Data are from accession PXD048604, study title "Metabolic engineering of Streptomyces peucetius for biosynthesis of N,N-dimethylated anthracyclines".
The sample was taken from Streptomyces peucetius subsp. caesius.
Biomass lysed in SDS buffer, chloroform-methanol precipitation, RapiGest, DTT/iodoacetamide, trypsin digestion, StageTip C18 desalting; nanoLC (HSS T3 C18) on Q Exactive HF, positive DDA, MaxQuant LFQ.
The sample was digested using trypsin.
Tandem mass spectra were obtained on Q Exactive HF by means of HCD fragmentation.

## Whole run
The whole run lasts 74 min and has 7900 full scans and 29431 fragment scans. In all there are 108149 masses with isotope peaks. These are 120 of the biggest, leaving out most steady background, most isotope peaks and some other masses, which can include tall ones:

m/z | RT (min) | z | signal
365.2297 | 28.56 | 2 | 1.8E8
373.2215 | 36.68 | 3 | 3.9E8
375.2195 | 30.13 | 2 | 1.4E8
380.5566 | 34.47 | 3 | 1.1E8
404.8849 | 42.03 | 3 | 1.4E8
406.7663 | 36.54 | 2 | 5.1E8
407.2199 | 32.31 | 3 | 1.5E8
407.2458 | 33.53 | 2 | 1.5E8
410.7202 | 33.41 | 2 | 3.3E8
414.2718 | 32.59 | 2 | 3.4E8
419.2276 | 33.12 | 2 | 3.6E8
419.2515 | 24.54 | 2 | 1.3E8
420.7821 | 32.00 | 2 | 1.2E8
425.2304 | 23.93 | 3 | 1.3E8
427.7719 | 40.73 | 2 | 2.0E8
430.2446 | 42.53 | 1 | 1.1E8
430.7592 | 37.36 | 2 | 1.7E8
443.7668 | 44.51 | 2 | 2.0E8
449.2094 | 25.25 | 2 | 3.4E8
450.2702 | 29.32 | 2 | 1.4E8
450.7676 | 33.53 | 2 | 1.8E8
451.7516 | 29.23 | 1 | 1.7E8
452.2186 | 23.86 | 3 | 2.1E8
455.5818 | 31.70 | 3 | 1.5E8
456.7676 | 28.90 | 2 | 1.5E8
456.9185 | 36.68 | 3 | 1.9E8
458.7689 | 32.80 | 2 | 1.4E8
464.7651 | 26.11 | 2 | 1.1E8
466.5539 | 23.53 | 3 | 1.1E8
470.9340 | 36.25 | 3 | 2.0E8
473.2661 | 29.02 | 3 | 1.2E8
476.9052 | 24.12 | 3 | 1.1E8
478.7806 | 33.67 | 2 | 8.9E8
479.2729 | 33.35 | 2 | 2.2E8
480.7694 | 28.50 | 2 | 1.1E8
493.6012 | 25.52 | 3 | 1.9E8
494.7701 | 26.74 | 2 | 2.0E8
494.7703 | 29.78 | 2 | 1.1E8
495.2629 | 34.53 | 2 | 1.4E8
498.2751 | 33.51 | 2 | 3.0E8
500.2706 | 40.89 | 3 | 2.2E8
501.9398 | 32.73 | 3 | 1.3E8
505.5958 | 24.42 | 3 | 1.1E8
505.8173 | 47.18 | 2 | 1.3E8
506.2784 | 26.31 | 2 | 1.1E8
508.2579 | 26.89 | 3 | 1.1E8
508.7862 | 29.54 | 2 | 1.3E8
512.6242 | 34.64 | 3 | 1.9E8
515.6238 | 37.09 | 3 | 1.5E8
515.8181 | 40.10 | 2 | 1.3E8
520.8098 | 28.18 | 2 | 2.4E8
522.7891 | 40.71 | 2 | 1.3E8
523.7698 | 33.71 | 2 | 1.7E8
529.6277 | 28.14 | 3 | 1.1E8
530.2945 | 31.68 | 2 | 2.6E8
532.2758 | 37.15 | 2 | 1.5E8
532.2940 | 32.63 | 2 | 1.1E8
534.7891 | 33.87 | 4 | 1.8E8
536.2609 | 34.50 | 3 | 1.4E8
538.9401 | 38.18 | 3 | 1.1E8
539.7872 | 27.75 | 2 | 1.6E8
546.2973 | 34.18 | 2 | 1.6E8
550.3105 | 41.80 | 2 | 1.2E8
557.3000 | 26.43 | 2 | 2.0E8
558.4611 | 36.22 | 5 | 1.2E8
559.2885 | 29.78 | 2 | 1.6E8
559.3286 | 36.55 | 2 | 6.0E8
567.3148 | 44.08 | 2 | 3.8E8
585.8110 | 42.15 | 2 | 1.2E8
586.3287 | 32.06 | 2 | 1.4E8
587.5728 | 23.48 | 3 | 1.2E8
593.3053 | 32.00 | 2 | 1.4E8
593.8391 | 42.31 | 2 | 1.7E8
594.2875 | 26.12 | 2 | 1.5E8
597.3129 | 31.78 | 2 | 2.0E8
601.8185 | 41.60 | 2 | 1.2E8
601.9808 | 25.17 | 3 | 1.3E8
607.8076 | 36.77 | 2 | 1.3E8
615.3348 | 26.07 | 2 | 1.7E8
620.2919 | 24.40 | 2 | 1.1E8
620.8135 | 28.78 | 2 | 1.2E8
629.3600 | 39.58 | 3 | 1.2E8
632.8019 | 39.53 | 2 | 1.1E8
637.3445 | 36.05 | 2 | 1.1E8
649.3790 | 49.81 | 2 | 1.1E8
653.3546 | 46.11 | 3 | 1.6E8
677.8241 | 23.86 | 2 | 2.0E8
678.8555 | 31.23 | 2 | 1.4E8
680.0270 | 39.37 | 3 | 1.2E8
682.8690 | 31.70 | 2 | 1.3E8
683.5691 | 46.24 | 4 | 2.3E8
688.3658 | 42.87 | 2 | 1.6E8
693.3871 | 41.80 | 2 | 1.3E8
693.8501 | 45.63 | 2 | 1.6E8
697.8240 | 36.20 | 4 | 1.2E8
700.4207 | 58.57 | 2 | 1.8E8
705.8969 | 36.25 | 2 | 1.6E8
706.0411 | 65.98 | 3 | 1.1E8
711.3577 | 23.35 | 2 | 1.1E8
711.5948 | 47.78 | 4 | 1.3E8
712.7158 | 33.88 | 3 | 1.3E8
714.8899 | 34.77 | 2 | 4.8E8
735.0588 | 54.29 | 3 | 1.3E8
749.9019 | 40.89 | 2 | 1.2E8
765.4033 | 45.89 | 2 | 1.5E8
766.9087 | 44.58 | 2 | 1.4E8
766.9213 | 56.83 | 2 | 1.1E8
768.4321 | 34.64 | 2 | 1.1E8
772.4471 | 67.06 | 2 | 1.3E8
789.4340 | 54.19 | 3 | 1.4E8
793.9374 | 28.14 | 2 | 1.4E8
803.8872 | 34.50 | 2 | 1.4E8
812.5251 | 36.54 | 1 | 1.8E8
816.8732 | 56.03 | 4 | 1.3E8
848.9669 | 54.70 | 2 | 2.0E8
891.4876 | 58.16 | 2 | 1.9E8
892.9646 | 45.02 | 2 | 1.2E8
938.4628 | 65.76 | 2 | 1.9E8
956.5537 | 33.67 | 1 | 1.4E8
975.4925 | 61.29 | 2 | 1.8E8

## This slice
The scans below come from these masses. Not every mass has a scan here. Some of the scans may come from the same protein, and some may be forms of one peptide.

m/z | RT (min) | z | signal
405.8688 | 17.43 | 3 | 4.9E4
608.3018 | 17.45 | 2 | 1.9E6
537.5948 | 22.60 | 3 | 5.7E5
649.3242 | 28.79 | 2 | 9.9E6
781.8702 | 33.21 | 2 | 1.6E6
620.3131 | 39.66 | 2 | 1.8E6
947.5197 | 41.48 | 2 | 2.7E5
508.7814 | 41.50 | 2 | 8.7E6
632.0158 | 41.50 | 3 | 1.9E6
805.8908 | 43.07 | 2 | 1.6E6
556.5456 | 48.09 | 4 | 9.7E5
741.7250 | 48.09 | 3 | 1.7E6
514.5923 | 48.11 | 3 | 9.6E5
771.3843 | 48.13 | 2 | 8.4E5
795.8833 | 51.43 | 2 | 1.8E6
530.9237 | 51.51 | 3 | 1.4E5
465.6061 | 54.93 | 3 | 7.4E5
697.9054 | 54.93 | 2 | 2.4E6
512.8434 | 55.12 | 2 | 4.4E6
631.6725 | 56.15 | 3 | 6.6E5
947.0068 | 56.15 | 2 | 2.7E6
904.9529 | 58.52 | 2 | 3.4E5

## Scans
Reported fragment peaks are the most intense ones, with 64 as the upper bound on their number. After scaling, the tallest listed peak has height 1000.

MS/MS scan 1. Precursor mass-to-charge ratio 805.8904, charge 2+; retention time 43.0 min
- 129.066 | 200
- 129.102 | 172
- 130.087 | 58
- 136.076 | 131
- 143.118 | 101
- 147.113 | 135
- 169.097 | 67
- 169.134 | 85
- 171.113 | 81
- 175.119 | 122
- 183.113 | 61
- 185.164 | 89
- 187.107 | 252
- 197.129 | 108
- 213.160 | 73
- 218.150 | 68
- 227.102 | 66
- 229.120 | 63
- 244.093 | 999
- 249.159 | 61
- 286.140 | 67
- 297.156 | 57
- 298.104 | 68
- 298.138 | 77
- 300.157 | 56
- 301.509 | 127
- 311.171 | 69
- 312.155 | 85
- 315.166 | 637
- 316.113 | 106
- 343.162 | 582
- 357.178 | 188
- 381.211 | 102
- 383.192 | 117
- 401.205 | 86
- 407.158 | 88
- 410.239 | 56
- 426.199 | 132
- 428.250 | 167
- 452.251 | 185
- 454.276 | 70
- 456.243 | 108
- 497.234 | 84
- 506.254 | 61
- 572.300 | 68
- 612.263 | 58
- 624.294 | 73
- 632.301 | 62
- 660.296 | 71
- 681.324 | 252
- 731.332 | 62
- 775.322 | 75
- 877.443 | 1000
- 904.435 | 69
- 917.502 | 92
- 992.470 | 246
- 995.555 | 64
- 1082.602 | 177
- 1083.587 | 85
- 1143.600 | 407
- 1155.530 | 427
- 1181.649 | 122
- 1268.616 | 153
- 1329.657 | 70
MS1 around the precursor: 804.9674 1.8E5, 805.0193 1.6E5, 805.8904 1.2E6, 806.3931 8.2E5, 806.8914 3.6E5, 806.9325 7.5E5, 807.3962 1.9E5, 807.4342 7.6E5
Peak identities: 147.113 y1 +K | 218.150 y2 +A | 381.211 y3 +Y | 452.251 y4 +A | 624.294 y6 +GD | 681.324 y7 +G | 877.443 y9 +PV | 992.470 y10 +D | 1155.530 y11 +Y | 1268.616 y12 +I | 129.066 b2 +GA | 244.093 b3 +D | 343.162 b4 +V | 456.243 b5 +I | 129.102 y1-18 | 130.087 y1-17 | 315.166 a4 | 428.250 a5 | 169.134 internal PV-28 | 185.164 internal VI-28 | 197.129 internal PV | 213.160 internal VI | 286.140 internal ADV | 311.171 internal PVGG | 312.155 internal DPV | 407.158 internal GDAY | 426.199 internal PVGGD | 497.234 internal PVGGDA | 136.076 imm(Y)
ID: GADVIYDPVGGDAYAK (0.99)
Protein: NADPH:quinone oxidoreductase family protein (OGH68_34455, A0ABY6IIS2)

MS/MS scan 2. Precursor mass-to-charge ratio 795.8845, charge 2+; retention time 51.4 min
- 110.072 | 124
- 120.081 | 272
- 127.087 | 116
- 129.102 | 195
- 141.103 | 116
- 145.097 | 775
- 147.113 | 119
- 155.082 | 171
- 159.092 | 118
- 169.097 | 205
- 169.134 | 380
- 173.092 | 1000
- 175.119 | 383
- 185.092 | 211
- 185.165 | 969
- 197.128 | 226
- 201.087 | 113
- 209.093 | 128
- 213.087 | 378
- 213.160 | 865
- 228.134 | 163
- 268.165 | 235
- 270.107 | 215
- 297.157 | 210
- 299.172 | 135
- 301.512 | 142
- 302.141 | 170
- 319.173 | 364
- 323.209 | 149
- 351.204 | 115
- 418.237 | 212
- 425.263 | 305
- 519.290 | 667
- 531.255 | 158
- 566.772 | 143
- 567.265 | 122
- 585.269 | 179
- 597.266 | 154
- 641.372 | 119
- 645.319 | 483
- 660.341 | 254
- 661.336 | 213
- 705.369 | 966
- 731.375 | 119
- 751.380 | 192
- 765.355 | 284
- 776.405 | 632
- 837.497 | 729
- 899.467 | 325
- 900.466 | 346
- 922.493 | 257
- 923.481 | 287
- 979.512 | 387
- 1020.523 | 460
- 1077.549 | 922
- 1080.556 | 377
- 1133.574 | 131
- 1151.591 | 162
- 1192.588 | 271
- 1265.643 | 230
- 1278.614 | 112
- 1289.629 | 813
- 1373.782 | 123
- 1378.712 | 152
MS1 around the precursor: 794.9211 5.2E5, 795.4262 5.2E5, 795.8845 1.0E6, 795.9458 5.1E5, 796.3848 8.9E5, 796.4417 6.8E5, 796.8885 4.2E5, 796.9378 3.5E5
Peak identities: 175.119 y1 +R | 319.173 y3 +SG | 418.237 y4 +V | 519.290 y5 +T | 705.369 y6 +W | 776.405 y7 +A | 923.481 y8 +F | 1020.523 y9 +P | 1077.549 y10 +G | 1289.629 y12 +PD | 645.319 y12^2+ | 173.092 b2 +TA | 155.082 b2-18 | 145.097 a2 | 185.092 internal PD-28 | 201.087 internal AE | 213.087 internal PD | 270.107 internal PDG | 585.269 internal PDGPFA | 120.081 imm(F) | 159.092 imm(W)
ID: TAEPDGPFAWTVSGR (0.99)

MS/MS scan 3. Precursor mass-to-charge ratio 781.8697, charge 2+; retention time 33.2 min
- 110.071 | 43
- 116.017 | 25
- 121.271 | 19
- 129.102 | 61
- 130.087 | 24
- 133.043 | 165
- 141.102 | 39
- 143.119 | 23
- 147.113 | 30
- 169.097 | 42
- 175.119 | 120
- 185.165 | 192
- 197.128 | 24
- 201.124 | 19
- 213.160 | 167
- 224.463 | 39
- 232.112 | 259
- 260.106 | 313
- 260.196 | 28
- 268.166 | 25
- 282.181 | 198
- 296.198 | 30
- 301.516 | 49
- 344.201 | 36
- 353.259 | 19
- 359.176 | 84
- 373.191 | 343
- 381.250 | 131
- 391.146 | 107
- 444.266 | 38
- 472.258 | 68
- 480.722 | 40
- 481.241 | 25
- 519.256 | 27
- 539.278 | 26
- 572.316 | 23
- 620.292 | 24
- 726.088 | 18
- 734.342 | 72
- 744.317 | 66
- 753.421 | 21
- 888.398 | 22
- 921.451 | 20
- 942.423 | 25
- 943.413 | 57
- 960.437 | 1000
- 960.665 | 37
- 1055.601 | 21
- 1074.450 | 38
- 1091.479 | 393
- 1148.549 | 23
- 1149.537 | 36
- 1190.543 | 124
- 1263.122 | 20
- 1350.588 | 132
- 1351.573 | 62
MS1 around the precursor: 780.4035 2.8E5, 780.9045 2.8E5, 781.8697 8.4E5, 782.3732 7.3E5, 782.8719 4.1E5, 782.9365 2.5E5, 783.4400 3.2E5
Peak identities: 175.119 y1 +R | 519.256 y4 +SQE | 734.342 y6 +NT | 960.437 y8 +PE | 480.722 y8^2+ | 1091.479 y9 +M | 1190.543 y10 +V | 1350.588 y11 +C(+57.02) | 213.160 b2 +IV | 373.191 b3 +C(+57.02) | 472.258 b4 +V | 942.423 y8-18 | 943.413 y8-17 | 1074.450 y9-17 | 185.165 a2 | 444.266 a4 | 232.112 internal VC(+57.02)-28 | 260.106 internal VC(+57.02) | 359.176 internal VC(+57.02)V | 391.146 internal C(+57.02)VM | 133.043 imm(C(cam))
ID: IVC(+57.02)VMPENTSQER (0.99)
Protein: Cysteine synthase (OGH68_13190, A0ABY6I5S5)

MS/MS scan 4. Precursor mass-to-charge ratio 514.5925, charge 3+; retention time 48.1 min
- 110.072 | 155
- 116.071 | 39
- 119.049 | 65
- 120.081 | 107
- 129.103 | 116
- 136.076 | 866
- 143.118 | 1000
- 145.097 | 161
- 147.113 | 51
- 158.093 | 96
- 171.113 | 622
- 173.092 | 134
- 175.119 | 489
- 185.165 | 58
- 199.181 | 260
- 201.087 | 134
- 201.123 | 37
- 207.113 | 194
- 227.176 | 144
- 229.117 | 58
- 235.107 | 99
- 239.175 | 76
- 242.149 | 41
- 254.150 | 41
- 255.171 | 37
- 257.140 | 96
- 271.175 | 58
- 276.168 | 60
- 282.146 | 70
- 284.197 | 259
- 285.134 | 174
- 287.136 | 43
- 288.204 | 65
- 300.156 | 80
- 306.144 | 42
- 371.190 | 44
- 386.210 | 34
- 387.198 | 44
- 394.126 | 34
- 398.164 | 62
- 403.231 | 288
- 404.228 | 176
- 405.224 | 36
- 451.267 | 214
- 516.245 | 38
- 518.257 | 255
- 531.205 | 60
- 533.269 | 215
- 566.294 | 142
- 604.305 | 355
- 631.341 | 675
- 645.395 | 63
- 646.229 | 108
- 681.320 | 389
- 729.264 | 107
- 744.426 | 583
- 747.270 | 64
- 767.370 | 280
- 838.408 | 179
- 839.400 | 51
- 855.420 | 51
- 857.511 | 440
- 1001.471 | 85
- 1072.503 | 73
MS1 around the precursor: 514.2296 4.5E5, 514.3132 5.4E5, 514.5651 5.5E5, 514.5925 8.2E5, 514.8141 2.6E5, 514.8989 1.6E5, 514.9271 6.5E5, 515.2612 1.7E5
Peak identities: 175.119 y1 +R | 276.168 y2 +T | 404.228 y3 +Q | 533.269 y4 +E | 604.305 y5 +A | 767.370 y6 +Y | 838.408 y7 +A | 1001.471 y8 +Y | 1072.503 y9 +A | 171.113 b2 +GL | 300.156 b3 +E | 371.190 b4 +A | 158.093 y1-17 | 387.198 y3-17 | 516.245 y4-17 | 282.146 b3-18 | 143.118 a2 | 173.092 internal EA-28 | 201.087 internal EA | 207.113 internal AY-28 | 235.107 internal AY | 242.149 internal AVA | 306.144 internal AYA | 136.076 imm(Y)
ID: GLEAVAYAYAEQTR (0.99)
Protein: Phenylacetic acid degradation protein PaaN (paaN, A0ABY6I8R2)
Looks chimeric with: AVILLDVER, charge 2, m/z 514.31; its peaks: 284.197 b3 | 403.231 y3 | 518.257 y4 | 631.341 y5 | 744.426 y6 | 857.511 y7

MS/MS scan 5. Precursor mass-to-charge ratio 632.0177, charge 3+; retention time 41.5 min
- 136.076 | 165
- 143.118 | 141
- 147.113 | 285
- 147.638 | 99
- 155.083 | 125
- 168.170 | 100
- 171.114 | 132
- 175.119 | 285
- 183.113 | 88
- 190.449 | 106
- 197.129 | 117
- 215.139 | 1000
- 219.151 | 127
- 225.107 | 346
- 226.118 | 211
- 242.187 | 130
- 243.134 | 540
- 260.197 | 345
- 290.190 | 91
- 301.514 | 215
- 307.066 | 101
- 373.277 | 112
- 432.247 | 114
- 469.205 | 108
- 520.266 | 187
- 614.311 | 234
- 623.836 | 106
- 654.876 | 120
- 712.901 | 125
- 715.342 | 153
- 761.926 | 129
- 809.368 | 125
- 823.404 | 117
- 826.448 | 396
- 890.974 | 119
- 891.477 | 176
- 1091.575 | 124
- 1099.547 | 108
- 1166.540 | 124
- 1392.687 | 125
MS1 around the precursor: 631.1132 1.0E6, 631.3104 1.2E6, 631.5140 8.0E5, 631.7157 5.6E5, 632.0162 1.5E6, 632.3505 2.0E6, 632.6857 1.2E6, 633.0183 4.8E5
Peak identities: 147.113 y1 +K | 260.197 y2 +L | 373.277 y3 +L | 654.876 y12^2+ | 761.926 y14^2+ +VD | 826.448 y15^2+ +E | 890.974 y16^2+ +E | 243.134 b2 +LE | 242.187 y2-18 | 215.139 a2 | 469.205 internal PGEGQ | 891.477 y16^2+ 13C
ID: LEEVDRPTPGEGQLLLK (0.85); else another sequence or form (0.15)
Protein: NADPH:quinone oxidoreductase family protein (OGH68_34455, A0ABY6IIS2)

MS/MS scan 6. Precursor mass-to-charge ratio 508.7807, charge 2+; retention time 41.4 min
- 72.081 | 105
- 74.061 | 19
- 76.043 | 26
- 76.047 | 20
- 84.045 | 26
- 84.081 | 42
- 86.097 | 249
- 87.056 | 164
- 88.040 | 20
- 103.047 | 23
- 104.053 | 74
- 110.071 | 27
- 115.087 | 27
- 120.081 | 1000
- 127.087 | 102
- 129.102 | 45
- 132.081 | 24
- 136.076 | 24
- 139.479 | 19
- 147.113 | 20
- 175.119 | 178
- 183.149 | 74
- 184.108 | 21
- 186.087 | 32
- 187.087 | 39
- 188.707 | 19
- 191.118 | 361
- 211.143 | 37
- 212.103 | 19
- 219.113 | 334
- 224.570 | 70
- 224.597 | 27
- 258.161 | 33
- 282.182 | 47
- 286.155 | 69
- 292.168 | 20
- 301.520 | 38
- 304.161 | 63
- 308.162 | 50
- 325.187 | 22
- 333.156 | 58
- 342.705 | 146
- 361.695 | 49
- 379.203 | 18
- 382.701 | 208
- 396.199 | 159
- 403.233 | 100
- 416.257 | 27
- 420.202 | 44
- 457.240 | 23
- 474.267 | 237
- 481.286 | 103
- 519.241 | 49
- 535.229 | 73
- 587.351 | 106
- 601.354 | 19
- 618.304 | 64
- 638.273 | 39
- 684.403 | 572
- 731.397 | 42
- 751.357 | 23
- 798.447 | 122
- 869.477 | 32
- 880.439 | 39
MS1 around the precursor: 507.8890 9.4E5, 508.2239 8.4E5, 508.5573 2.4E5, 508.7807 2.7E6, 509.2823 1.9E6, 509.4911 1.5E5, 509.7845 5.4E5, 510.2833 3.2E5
Peak identities: 175.119 y1 +R | 304.161 y2 +E | 403.233 y3 +V | 474.267 y4 +A | 587.351 y5 +L | 684.403 y6 +P | 342.705 y6^2+ | 798.447 y7 +N | 869.477 y8 +A | 219.113 b2 +FA | 333.156 b3 +N | 286.155 y2-18 | 457.240 y4-17 | 191.118 a2 | 183.149 internal PL-28 | 184.108 internal NP-28 | 186.087 internal AN | 211.143 internal PL | 212.103 internal NP | 282.182 internal PLA | 325.187 internal NPL | 72.081 imm(V) | 84.045 imm(E-18) | 86.097 imm(L/I) | 87.056 imm(N) | 120.081 imm(F)
ID: FANPLAVER (0.99)
Protein: Aspartate-semialdehyde dehydrogenase (asd, A0ABY6IJY3)

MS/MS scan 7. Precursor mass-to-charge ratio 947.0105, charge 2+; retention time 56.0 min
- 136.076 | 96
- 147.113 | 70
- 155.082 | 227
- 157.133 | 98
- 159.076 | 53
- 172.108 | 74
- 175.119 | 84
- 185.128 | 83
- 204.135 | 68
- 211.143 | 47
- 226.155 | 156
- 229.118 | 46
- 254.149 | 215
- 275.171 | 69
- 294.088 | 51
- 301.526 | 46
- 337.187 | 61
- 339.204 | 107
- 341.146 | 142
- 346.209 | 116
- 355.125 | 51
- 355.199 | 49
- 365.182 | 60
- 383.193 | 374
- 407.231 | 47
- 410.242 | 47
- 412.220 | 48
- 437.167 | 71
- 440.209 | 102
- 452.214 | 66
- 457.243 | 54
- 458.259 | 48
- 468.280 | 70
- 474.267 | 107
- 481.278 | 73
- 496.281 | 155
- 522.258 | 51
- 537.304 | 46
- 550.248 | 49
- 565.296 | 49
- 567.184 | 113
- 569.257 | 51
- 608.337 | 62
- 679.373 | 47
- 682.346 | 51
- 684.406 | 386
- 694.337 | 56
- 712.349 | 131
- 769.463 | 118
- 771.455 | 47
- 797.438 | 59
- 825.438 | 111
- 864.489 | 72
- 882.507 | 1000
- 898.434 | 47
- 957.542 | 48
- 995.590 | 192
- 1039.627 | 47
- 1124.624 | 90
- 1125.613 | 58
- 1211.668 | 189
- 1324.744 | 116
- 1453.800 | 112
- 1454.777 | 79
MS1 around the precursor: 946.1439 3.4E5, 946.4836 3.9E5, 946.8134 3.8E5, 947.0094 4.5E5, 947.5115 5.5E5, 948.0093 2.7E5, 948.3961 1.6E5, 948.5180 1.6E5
Peak identities: 147.113 y1 +K | 204.135 y2 +G | 275.171 y3 +A | 346.209 y4 +A | 474.267 y5 +Q | 684.406 y7 +PL | 882.507 y9 +PT | 995.590 y10 +I | 1124.624 y11 +E | 1211.668 y12 +S | 1324.744 y13 +L | 1453.800 y14 +E | 341.146 b4 | 440.209 b5 +V | 569.257 b6 +E | 682.346 b7 +L | 457.243 y5-17 | 864.489 y9-18 | 159.076 a2 | 412.220 a5 | 155.082 internal PG | 211.143 internal IP | 229.118 internal VE | 254.149 internal PGV | 339.204 internal PLQ | 383.193 internal PGVE | 410.242 internal PLQA | 481.278 internal PLQAA | 496.281 internal PGVEL | 537.304 internal PTPLQ | 608.337 internal PTPLQA
ID: DAPGVELSEIPTPLQAAGK (0.90)
Protein: Aspartate-semialdehyde dehydrogenase (asd, A0ABY6IJY3)

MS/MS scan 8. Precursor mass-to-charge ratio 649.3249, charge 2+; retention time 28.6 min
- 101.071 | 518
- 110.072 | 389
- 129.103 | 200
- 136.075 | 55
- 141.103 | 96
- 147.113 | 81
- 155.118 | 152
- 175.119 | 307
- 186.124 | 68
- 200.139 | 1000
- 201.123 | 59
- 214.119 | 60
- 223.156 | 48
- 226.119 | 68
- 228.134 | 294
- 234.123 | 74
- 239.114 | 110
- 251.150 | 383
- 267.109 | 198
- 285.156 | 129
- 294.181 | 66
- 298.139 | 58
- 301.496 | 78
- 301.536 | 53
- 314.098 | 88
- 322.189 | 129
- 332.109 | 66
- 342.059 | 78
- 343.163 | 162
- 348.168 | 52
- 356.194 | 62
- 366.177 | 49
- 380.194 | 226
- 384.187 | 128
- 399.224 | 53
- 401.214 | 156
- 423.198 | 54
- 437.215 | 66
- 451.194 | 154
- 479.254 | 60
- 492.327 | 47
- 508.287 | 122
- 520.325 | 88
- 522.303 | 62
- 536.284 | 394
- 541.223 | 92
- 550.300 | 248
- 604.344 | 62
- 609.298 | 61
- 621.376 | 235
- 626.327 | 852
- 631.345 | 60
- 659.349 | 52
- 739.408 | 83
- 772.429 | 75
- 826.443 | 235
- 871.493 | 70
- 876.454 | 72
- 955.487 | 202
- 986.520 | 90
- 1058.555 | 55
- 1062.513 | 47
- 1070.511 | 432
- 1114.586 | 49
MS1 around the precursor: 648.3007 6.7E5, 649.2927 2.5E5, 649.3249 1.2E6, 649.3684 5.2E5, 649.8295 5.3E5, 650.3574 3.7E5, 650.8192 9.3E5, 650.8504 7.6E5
Peak identities: none made
ID: unidentified

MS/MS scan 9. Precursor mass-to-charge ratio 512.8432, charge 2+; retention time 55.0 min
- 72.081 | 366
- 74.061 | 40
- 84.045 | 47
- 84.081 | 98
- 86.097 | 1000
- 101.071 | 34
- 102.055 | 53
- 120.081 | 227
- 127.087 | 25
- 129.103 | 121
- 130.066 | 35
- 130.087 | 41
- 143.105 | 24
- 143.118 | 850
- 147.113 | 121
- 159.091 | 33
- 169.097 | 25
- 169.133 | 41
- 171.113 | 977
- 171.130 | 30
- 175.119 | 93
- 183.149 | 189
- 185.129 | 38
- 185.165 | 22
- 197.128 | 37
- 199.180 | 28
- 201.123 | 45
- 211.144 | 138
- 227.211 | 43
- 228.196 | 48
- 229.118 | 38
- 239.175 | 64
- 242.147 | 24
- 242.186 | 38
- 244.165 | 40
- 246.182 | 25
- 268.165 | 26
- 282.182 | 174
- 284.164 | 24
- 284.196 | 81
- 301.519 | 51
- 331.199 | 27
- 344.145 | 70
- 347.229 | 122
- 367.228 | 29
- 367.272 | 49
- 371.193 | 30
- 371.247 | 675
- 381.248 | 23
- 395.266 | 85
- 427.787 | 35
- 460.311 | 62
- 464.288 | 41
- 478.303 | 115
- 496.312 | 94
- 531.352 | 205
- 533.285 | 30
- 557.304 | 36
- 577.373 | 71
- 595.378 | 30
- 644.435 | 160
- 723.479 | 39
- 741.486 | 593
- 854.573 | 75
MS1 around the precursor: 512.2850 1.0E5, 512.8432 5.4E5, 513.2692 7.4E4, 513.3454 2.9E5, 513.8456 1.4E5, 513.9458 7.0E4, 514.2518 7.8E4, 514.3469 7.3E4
Peak identities: 147.113 y1 +K | 246.182 y2 +V | 347.229 y3 +T | 460.311 y4 +L | 531.352 y5 +A | 644.435 y6 +L | 741.486 y7 +P | 371.247 y7^2+ | 854.573 y8 +L | 427.787 y8^2+ | 171.113 b2 +AV | 284.196 b3 +L | 381.248 b4 +P | 129.103 y1-18 | 130.087 y1-17 | 723.479 y7-18 | 143.118 a2 | 183.149 internal LP-28 | 185.129 internal LA | 201.123 internal TV | 211.144 internal LP | 282.182 internal PLA | 395.266 internal LPLA | 496.312 internal PLALT | 595.378 internal PLALTV | 72.081 imm(V) | 74.061 imm(T) | 84.081 imm(K-17) | 86.097 imm(L/I)
ID: AVLPLALTVK (0.99)
Protein: Phenylacetic acid degradation protein PaaN (paaN, A0ABY6I8R2)

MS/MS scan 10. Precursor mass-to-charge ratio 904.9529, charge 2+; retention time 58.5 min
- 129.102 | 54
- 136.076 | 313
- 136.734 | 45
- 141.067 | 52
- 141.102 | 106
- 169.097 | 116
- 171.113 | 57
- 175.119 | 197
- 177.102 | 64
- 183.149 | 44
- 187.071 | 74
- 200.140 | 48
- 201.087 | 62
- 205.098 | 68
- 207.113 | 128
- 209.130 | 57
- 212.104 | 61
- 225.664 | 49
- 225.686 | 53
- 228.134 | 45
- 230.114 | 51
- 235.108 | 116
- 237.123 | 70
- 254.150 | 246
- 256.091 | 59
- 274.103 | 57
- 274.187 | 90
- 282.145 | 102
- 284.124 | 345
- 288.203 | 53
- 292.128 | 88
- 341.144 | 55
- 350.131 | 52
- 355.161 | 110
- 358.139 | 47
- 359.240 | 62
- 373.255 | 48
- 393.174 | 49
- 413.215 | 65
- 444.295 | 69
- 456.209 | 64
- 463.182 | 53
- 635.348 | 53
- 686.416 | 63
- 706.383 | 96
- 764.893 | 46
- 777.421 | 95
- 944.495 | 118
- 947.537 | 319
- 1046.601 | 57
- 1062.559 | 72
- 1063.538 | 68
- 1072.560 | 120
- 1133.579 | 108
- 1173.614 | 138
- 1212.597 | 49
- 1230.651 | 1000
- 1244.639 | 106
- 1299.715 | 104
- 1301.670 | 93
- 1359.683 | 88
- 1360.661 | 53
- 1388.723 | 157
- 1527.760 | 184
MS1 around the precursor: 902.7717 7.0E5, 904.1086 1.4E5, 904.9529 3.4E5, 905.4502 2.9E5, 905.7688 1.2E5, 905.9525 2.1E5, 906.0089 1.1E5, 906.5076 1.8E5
Peak identities: 175.119 y1 +R | 288.203 y2 +L | 359.240 y3 +A | 635.348 y5 +FE | 706.383 y6 +A | 777.421 y7 +A | 947.537 y9 +GL | 1062.559 y10 +D | 1133.579 y11 +A | 1230.651 y12 +P | 1301.670 y13 +A | 1388.723 y14 +S | 235.108 b2 +AY | 292.128 b3 +G | 207.113 a2 | 141.102 internal AP-28 | 169.097 internal AP | 171.113 internal GL | 187.071 internal GE | 201.087 internal EA | 256.091 internal GES-18 | 274.103 internal GES | 284.124 internal PAD | 341.144 internal PADG | 355.161 internal APAD | 136.076 imm(Y)
ID: AYGESAPADGLAAFEALR (0.90)
Protein: Phenylacetic acid degradation protein PaaN (paaN, A0ABY6I8R2)

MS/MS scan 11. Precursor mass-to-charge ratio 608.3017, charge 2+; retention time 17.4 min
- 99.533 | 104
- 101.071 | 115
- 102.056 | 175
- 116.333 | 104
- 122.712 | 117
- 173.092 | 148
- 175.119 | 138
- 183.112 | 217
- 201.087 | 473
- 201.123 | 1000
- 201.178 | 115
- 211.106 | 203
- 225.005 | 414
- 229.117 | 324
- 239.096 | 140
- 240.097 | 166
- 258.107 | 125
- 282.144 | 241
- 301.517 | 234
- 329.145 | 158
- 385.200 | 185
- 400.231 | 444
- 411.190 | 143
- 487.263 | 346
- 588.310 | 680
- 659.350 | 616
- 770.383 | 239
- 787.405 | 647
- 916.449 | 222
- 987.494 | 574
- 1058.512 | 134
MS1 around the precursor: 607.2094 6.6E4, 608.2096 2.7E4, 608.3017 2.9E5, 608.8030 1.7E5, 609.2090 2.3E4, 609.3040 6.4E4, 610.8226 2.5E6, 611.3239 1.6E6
Peak identities: 175.119 y1 +R | 400.231 y3 +PQ | 487.263 y4 +S | 588.310 y5 +T | 659.350 y6 +A | 787.405 y7 +Q | 916.449 y8 +E | 987.494 y9 +A | 229.117 b2 +EV | 770.383 y7-17 | 385.200 y7-18^2+ | 211.106 b2-18 | 282.144 b3-18 | 411.190 b4-18 | 102.056 a1 | 201.123 a2 | 173.092 internal AT | 201.087 internal AE | 240.097 internal EQ-18 | 258.107 internal EQ | 329.145 internal AEQ | 101.071 imm(Q)
ID: EVAEQATSPQR (0.99)

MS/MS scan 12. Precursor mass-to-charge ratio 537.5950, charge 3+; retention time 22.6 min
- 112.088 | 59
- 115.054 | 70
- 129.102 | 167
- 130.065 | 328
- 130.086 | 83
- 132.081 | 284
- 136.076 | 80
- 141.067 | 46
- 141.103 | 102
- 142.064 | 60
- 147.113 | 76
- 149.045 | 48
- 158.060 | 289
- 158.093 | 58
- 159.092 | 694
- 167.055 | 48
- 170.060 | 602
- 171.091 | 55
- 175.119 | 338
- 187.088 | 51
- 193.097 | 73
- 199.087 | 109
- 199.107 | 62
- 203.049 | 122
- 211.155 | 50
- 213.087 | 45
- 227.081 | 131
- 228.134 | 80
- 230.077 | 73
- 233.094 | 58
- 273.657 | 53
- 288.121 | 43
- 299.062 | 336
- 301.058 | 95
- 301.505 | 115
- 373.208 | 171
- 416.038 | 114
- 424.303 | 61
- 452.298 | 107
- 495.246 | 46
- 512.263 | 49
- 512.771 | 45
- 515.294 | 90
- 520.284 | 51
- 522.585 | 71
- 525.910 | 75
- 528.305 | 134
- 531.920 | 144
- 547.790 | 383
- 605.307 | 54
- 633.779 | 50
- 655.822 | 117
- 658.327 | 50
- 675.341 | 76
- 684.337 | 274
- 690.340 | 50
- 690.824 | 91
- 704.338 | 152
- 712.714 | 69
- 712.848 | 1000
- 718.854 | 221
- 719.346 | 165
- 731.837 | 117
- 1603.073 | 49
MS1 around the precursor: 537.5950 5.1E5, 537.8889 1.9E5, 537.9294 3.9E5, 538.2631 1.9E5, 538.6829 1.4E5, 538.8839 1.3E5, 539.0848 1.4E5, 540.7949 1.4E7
Peak identities: 175.119 y1 +R | 273.657 y4^2+ +SQR | 675.341 y5 +E | 512.263 y7^2+ +YK(+57.02) | 547.790 y8^2+ +A | 605.307 y9^2+ +D | 655.822 y10^2+ +T | 684.337 y11^2+ +G | 712.848 y12^2+ +G | 158.093 y1-17 | 528.305 y4-18 | 658.327 y5-17 | 704.338 y12-17^2+ | 531.920 parent-17^3+ | 288.121 internal TDA | 112.088 imm(R-17) | 136.076 imm(Y) | 159.092 imm(W)
ID: WGGTDAYK(+57.02)ESQRR (0.70); else another sequence or form (0.30)

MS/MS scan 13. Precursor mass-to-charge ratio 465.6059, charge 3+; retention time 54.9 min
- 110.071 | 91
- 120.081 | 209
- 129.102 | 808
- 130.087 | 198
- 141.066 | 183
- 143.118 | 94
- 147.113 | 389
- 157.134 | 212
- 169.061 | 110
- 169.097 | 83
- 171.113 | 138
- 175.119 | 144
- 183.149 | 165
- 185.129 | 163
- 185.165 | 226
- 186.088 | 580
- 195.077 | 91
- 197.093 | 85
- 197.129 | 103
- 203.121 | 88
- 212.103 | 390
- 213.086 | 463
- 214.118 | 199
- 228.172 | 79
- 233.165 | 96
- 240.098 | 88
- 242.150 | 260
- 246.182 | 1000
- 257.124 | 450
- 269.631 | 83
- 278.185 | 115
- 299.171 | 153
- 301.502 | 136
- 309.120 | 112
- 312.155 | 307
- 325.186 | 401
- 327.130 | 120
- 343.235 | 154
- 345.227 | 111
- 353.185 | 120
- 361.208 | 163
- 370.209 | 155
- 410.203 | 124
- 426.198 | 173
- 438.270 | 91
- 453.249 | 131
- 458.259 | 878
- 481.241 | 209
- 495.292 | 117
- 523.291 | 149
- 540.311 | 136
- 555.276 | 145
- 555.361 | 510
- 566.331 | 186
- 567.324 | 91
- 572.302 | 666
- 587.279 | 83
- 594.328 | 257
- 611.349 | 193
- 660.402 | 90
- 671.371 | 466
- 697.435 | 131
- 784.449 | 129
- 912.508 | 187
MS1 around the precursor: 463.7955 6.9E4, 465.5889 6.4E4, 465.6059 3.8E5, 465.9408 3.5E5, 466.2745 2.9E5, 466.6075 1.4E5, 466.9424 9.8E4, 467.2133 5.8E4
Peak identities: 147.113 y1 +K | 246.182 y2 +V | 361.208 y3 +D | 458.259 y4 +P | 572.302 y5 +N | 671.371 y6 +V | 784.449 y7 +L | 912.508 y9 +GA | 186.088 b2 +AN | 257.124 b3 +A | 370.209 b4 +L | 540.311 b6 +LG | 611.349 b7 +A | 129.102 y1-18 | 130.087 y1-17 | 228.172 y2-18 | 555.276 y5-17 | 169.061 b2-17 | 240.098 b3-17 | 353.185 b4-17 | 523.291 b6-17 | 594.328 b7-17 | 143.118 internal LG-28 | 157.134 internal AL-28 | 171.113 internal LG | 185.129 internal AL | 212.103 internal NP | 213.086 internal PD | 214.118 internal VN | 242.150 internal LGA | 299.171 internal NAL | 312.155 internal PDV | 327.130 internal NPD | 426.198 internal VNPD
ID: ANALLGALVNPDVK (0.99)
Protein: Phenylacetic acid degradation protein PaaN (paaN, A0ABY6I8R2)

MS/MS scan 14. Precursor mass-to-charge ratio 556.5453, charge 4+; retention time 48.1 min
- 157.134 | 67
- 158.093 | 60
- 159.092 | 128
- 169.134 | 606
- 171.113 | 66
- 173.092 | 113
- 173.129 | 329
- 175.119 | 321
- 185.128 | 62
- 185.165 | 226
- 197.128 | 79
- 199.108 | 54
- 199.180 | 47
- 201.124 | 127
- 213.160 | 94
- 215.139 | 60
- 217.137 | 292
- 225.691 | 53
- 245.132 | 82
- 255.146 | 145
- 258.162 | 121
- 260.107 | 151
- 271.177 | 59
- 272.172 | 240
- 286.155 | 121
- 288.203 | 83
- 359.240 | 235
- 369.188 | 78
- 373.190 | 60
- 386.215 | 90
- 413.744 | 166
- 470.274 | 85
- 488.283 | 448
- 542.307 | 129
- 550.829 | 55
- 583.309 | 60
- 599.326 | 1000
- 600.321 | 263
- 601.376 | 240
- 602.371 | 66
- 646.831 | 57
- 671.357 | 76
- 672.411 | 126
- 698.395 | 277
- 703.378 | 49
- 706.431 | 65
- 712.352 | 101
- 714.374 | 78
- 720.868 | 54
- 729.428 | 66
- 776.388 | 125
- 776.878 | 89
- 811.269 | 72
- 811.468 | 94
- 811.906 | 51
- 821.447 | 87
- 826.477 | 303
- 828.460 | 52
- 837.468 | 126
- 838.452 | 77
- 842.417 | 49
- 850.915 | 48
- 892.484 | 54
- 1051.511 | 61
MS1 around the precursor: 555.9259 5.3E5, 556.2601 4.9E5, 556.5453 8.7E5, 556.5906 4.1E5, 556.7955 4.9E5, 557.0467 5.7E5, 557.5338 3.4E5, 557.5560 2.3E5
Peak identities: 175.119 y1 +R | 288.203 y2 +I | 359.240 y3 +A | 488.283 y4 +E | 601.376 y5 +L | 672.411 y6 +A | 260.107 b2 +MQ | 373.190 b3 +L | 712.352 b12^2+ | 776.388 b13^2+ +Q | 811.906 b14^2+ +A | 158.093 y1-17 | 271.177 y2-17 | 470.274 y4-18
ID: MQLTETHRPTLDQALEAIR (0.99)
Protein: Phenylacetic acid degradation protein PaaN (paaN, A0ABY6I8R2)

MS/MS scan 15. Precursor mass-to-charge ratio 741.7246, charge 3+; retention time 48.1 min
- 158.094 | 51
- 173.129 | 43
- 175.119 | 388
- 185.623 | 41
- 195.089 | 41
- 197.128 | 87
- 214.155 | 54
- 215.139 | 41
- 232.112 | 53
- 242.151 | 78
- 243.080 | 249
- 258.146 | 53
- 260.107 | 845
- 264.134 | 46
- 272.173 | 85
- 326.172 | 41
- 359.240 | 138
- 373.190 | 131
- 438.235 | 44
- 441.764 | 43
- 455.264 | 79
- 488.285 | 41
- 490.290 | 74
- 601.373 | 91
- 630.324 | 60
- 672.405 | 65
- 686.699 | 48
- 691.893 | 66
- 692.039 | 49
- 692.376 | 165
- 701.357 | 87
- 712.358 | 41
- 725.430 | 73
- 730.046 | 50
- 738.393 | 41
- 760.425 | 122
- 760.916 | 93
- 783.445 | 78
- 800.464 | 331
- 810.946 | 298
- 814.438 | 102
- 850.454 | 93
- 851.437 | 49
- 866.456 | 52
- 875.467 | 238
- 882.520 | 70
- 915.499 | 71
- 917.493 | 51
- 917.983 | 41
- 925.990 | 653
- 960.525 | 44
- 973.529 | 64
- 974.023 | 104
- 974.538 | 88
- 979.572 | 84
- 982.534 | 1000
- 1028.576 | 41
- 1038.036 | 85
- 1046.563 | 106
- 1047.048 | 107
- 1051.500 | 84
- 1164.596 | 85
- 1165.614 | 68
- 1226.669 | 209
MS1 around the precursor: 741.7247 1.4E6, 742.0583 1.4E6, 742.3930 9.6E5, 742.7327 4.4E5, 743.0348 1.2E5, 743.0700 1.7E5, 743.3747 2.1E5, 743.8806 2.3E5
Same neutral mass as scan 14, in a different charge state and at about the same time. The peaks in common include scan 14's b2, b3, b12^2+, y1, y3, y4, y5 and y6.
Peak identities: 175.119 y1 +R | 359.240 y3 +AI | 488.285 y4 +E | 601.373 y5 +L | 672.405 y6 +A | 800.464 y7 +Q | 915.499 y8 +D | 1028.576 y9 +L | 1226.669 y11 +PT | 691.893 y12^2+ +R | 760.425 y13^2+ +H | 810.946 y14^2+ +T | 875.467 y15^2+ +E | 925.990 y16^2+ +T | 982.534 y17^2+ +L | 1046.563 y18^2+ +Q | 260.107 b2 +MQ | 373.190 b3 +L | 712.358 b12^2+ | 158.094 y1-17 | 783.445 y7-17 | 866.456 y15-18^2+ | 973.529 y17-18^2+ | 974.023 y17-17^2+ | 243.080 b2-17 | 232.112 a2 | 197.128 internal LT-18 | 214.155 internal QL-28 | 215.139 internal LT | 242.151 internal QL
ID: MQLTETHRPTLDQALEAIR (0.99)
Protein: Phenylacetic acid degradation protein PaaN (paaN, A0ABY6I8R2)

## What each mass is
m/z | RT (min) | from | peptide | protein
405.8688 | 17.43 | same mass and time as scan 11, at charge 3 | EVAEQATSPQR | -
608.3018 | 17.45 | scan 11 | EVAEQATSPQR | -
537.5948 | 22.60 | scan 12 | WGGTDAYK(+57.02)ESQRR (uncertain) | -
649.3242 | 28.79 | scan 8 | unknown | -
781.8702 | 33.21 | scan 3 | IVC(+57.02)VMPENTSQER | Cysteine synthase (A0ABY6I5S5)
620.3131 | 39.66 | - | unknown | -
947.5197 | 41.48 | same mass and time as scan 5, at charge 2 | LEEVDRPTPGEGQLLLK | NADPH:quinone oxidoreductase family protein (A0ABY6IIS2)
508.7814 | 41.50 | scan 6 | FANPLAVER | asd
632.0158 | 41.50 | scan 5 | LEEVDRPTPGEGQLLLK | NADPH:quinone oxidoreductase family protein (A0ABY6IIS2)
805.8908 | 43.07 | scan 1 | GADVIYDPVGGDAYAK | NADPH:quinone oxidoreductase family protein (A0ABY6IIS2)
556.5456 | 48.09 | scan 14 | MQLTETHRPTLDQALEAIR | paaN
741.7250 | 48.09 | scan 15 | MQLTETHRPTLDQALEAIR | paaN
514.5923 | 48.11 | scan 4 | GLEAVAYAYAEQTR | paaN
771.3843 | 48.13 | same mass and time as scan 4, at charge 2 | GLEAVAYAYAEQTR | paaN
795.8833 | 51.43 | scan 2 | TAEPDGPFAWTVSGR | -
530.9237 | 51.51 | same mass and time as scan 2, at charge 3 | TAEPDGPFAWTVSGR | -
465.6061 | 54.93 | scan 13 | ANALLGALVNPDVK | paaN
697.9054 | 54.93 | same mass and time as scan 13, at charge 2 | ANALLGALVNPDVK | paaN
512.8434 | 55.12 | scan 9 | AVLPLALTVK | paaN
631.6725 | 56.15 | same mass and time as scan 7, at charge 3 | DAPGVELSEIPTPLQAAGK | asd
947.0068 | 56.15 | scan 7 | DAPGVELSEIPTPLQAAGK | asd
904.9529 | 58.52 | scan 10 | AYGESAPADGLAAFEALR | paaN

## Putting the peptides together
- Scans 1 and 5: 2 peptides of NADPH:quinone oxidoreductase family protein (OGH68_34455, A0ABY6IIS2). These scans cover residues 18-34 and 201-216 of its 322 residues.
- Scans 4, 9, 10, 13, 14 and 15: 5 peptides of Phenylacetic acid degradation protein PaaN (paaN, A0ABY6I8R2). These scans cover residues 1-19, 33-50, 152-165, 232-241 and 382-395 of its 559 residues.
- Scans 6 and 7: 2 peptides of Aspartate-semialdehyde dehydrogenase (asd, A0ABY6IJY3). These scans cover residues 261-269 and 276-294 of its 342 residues.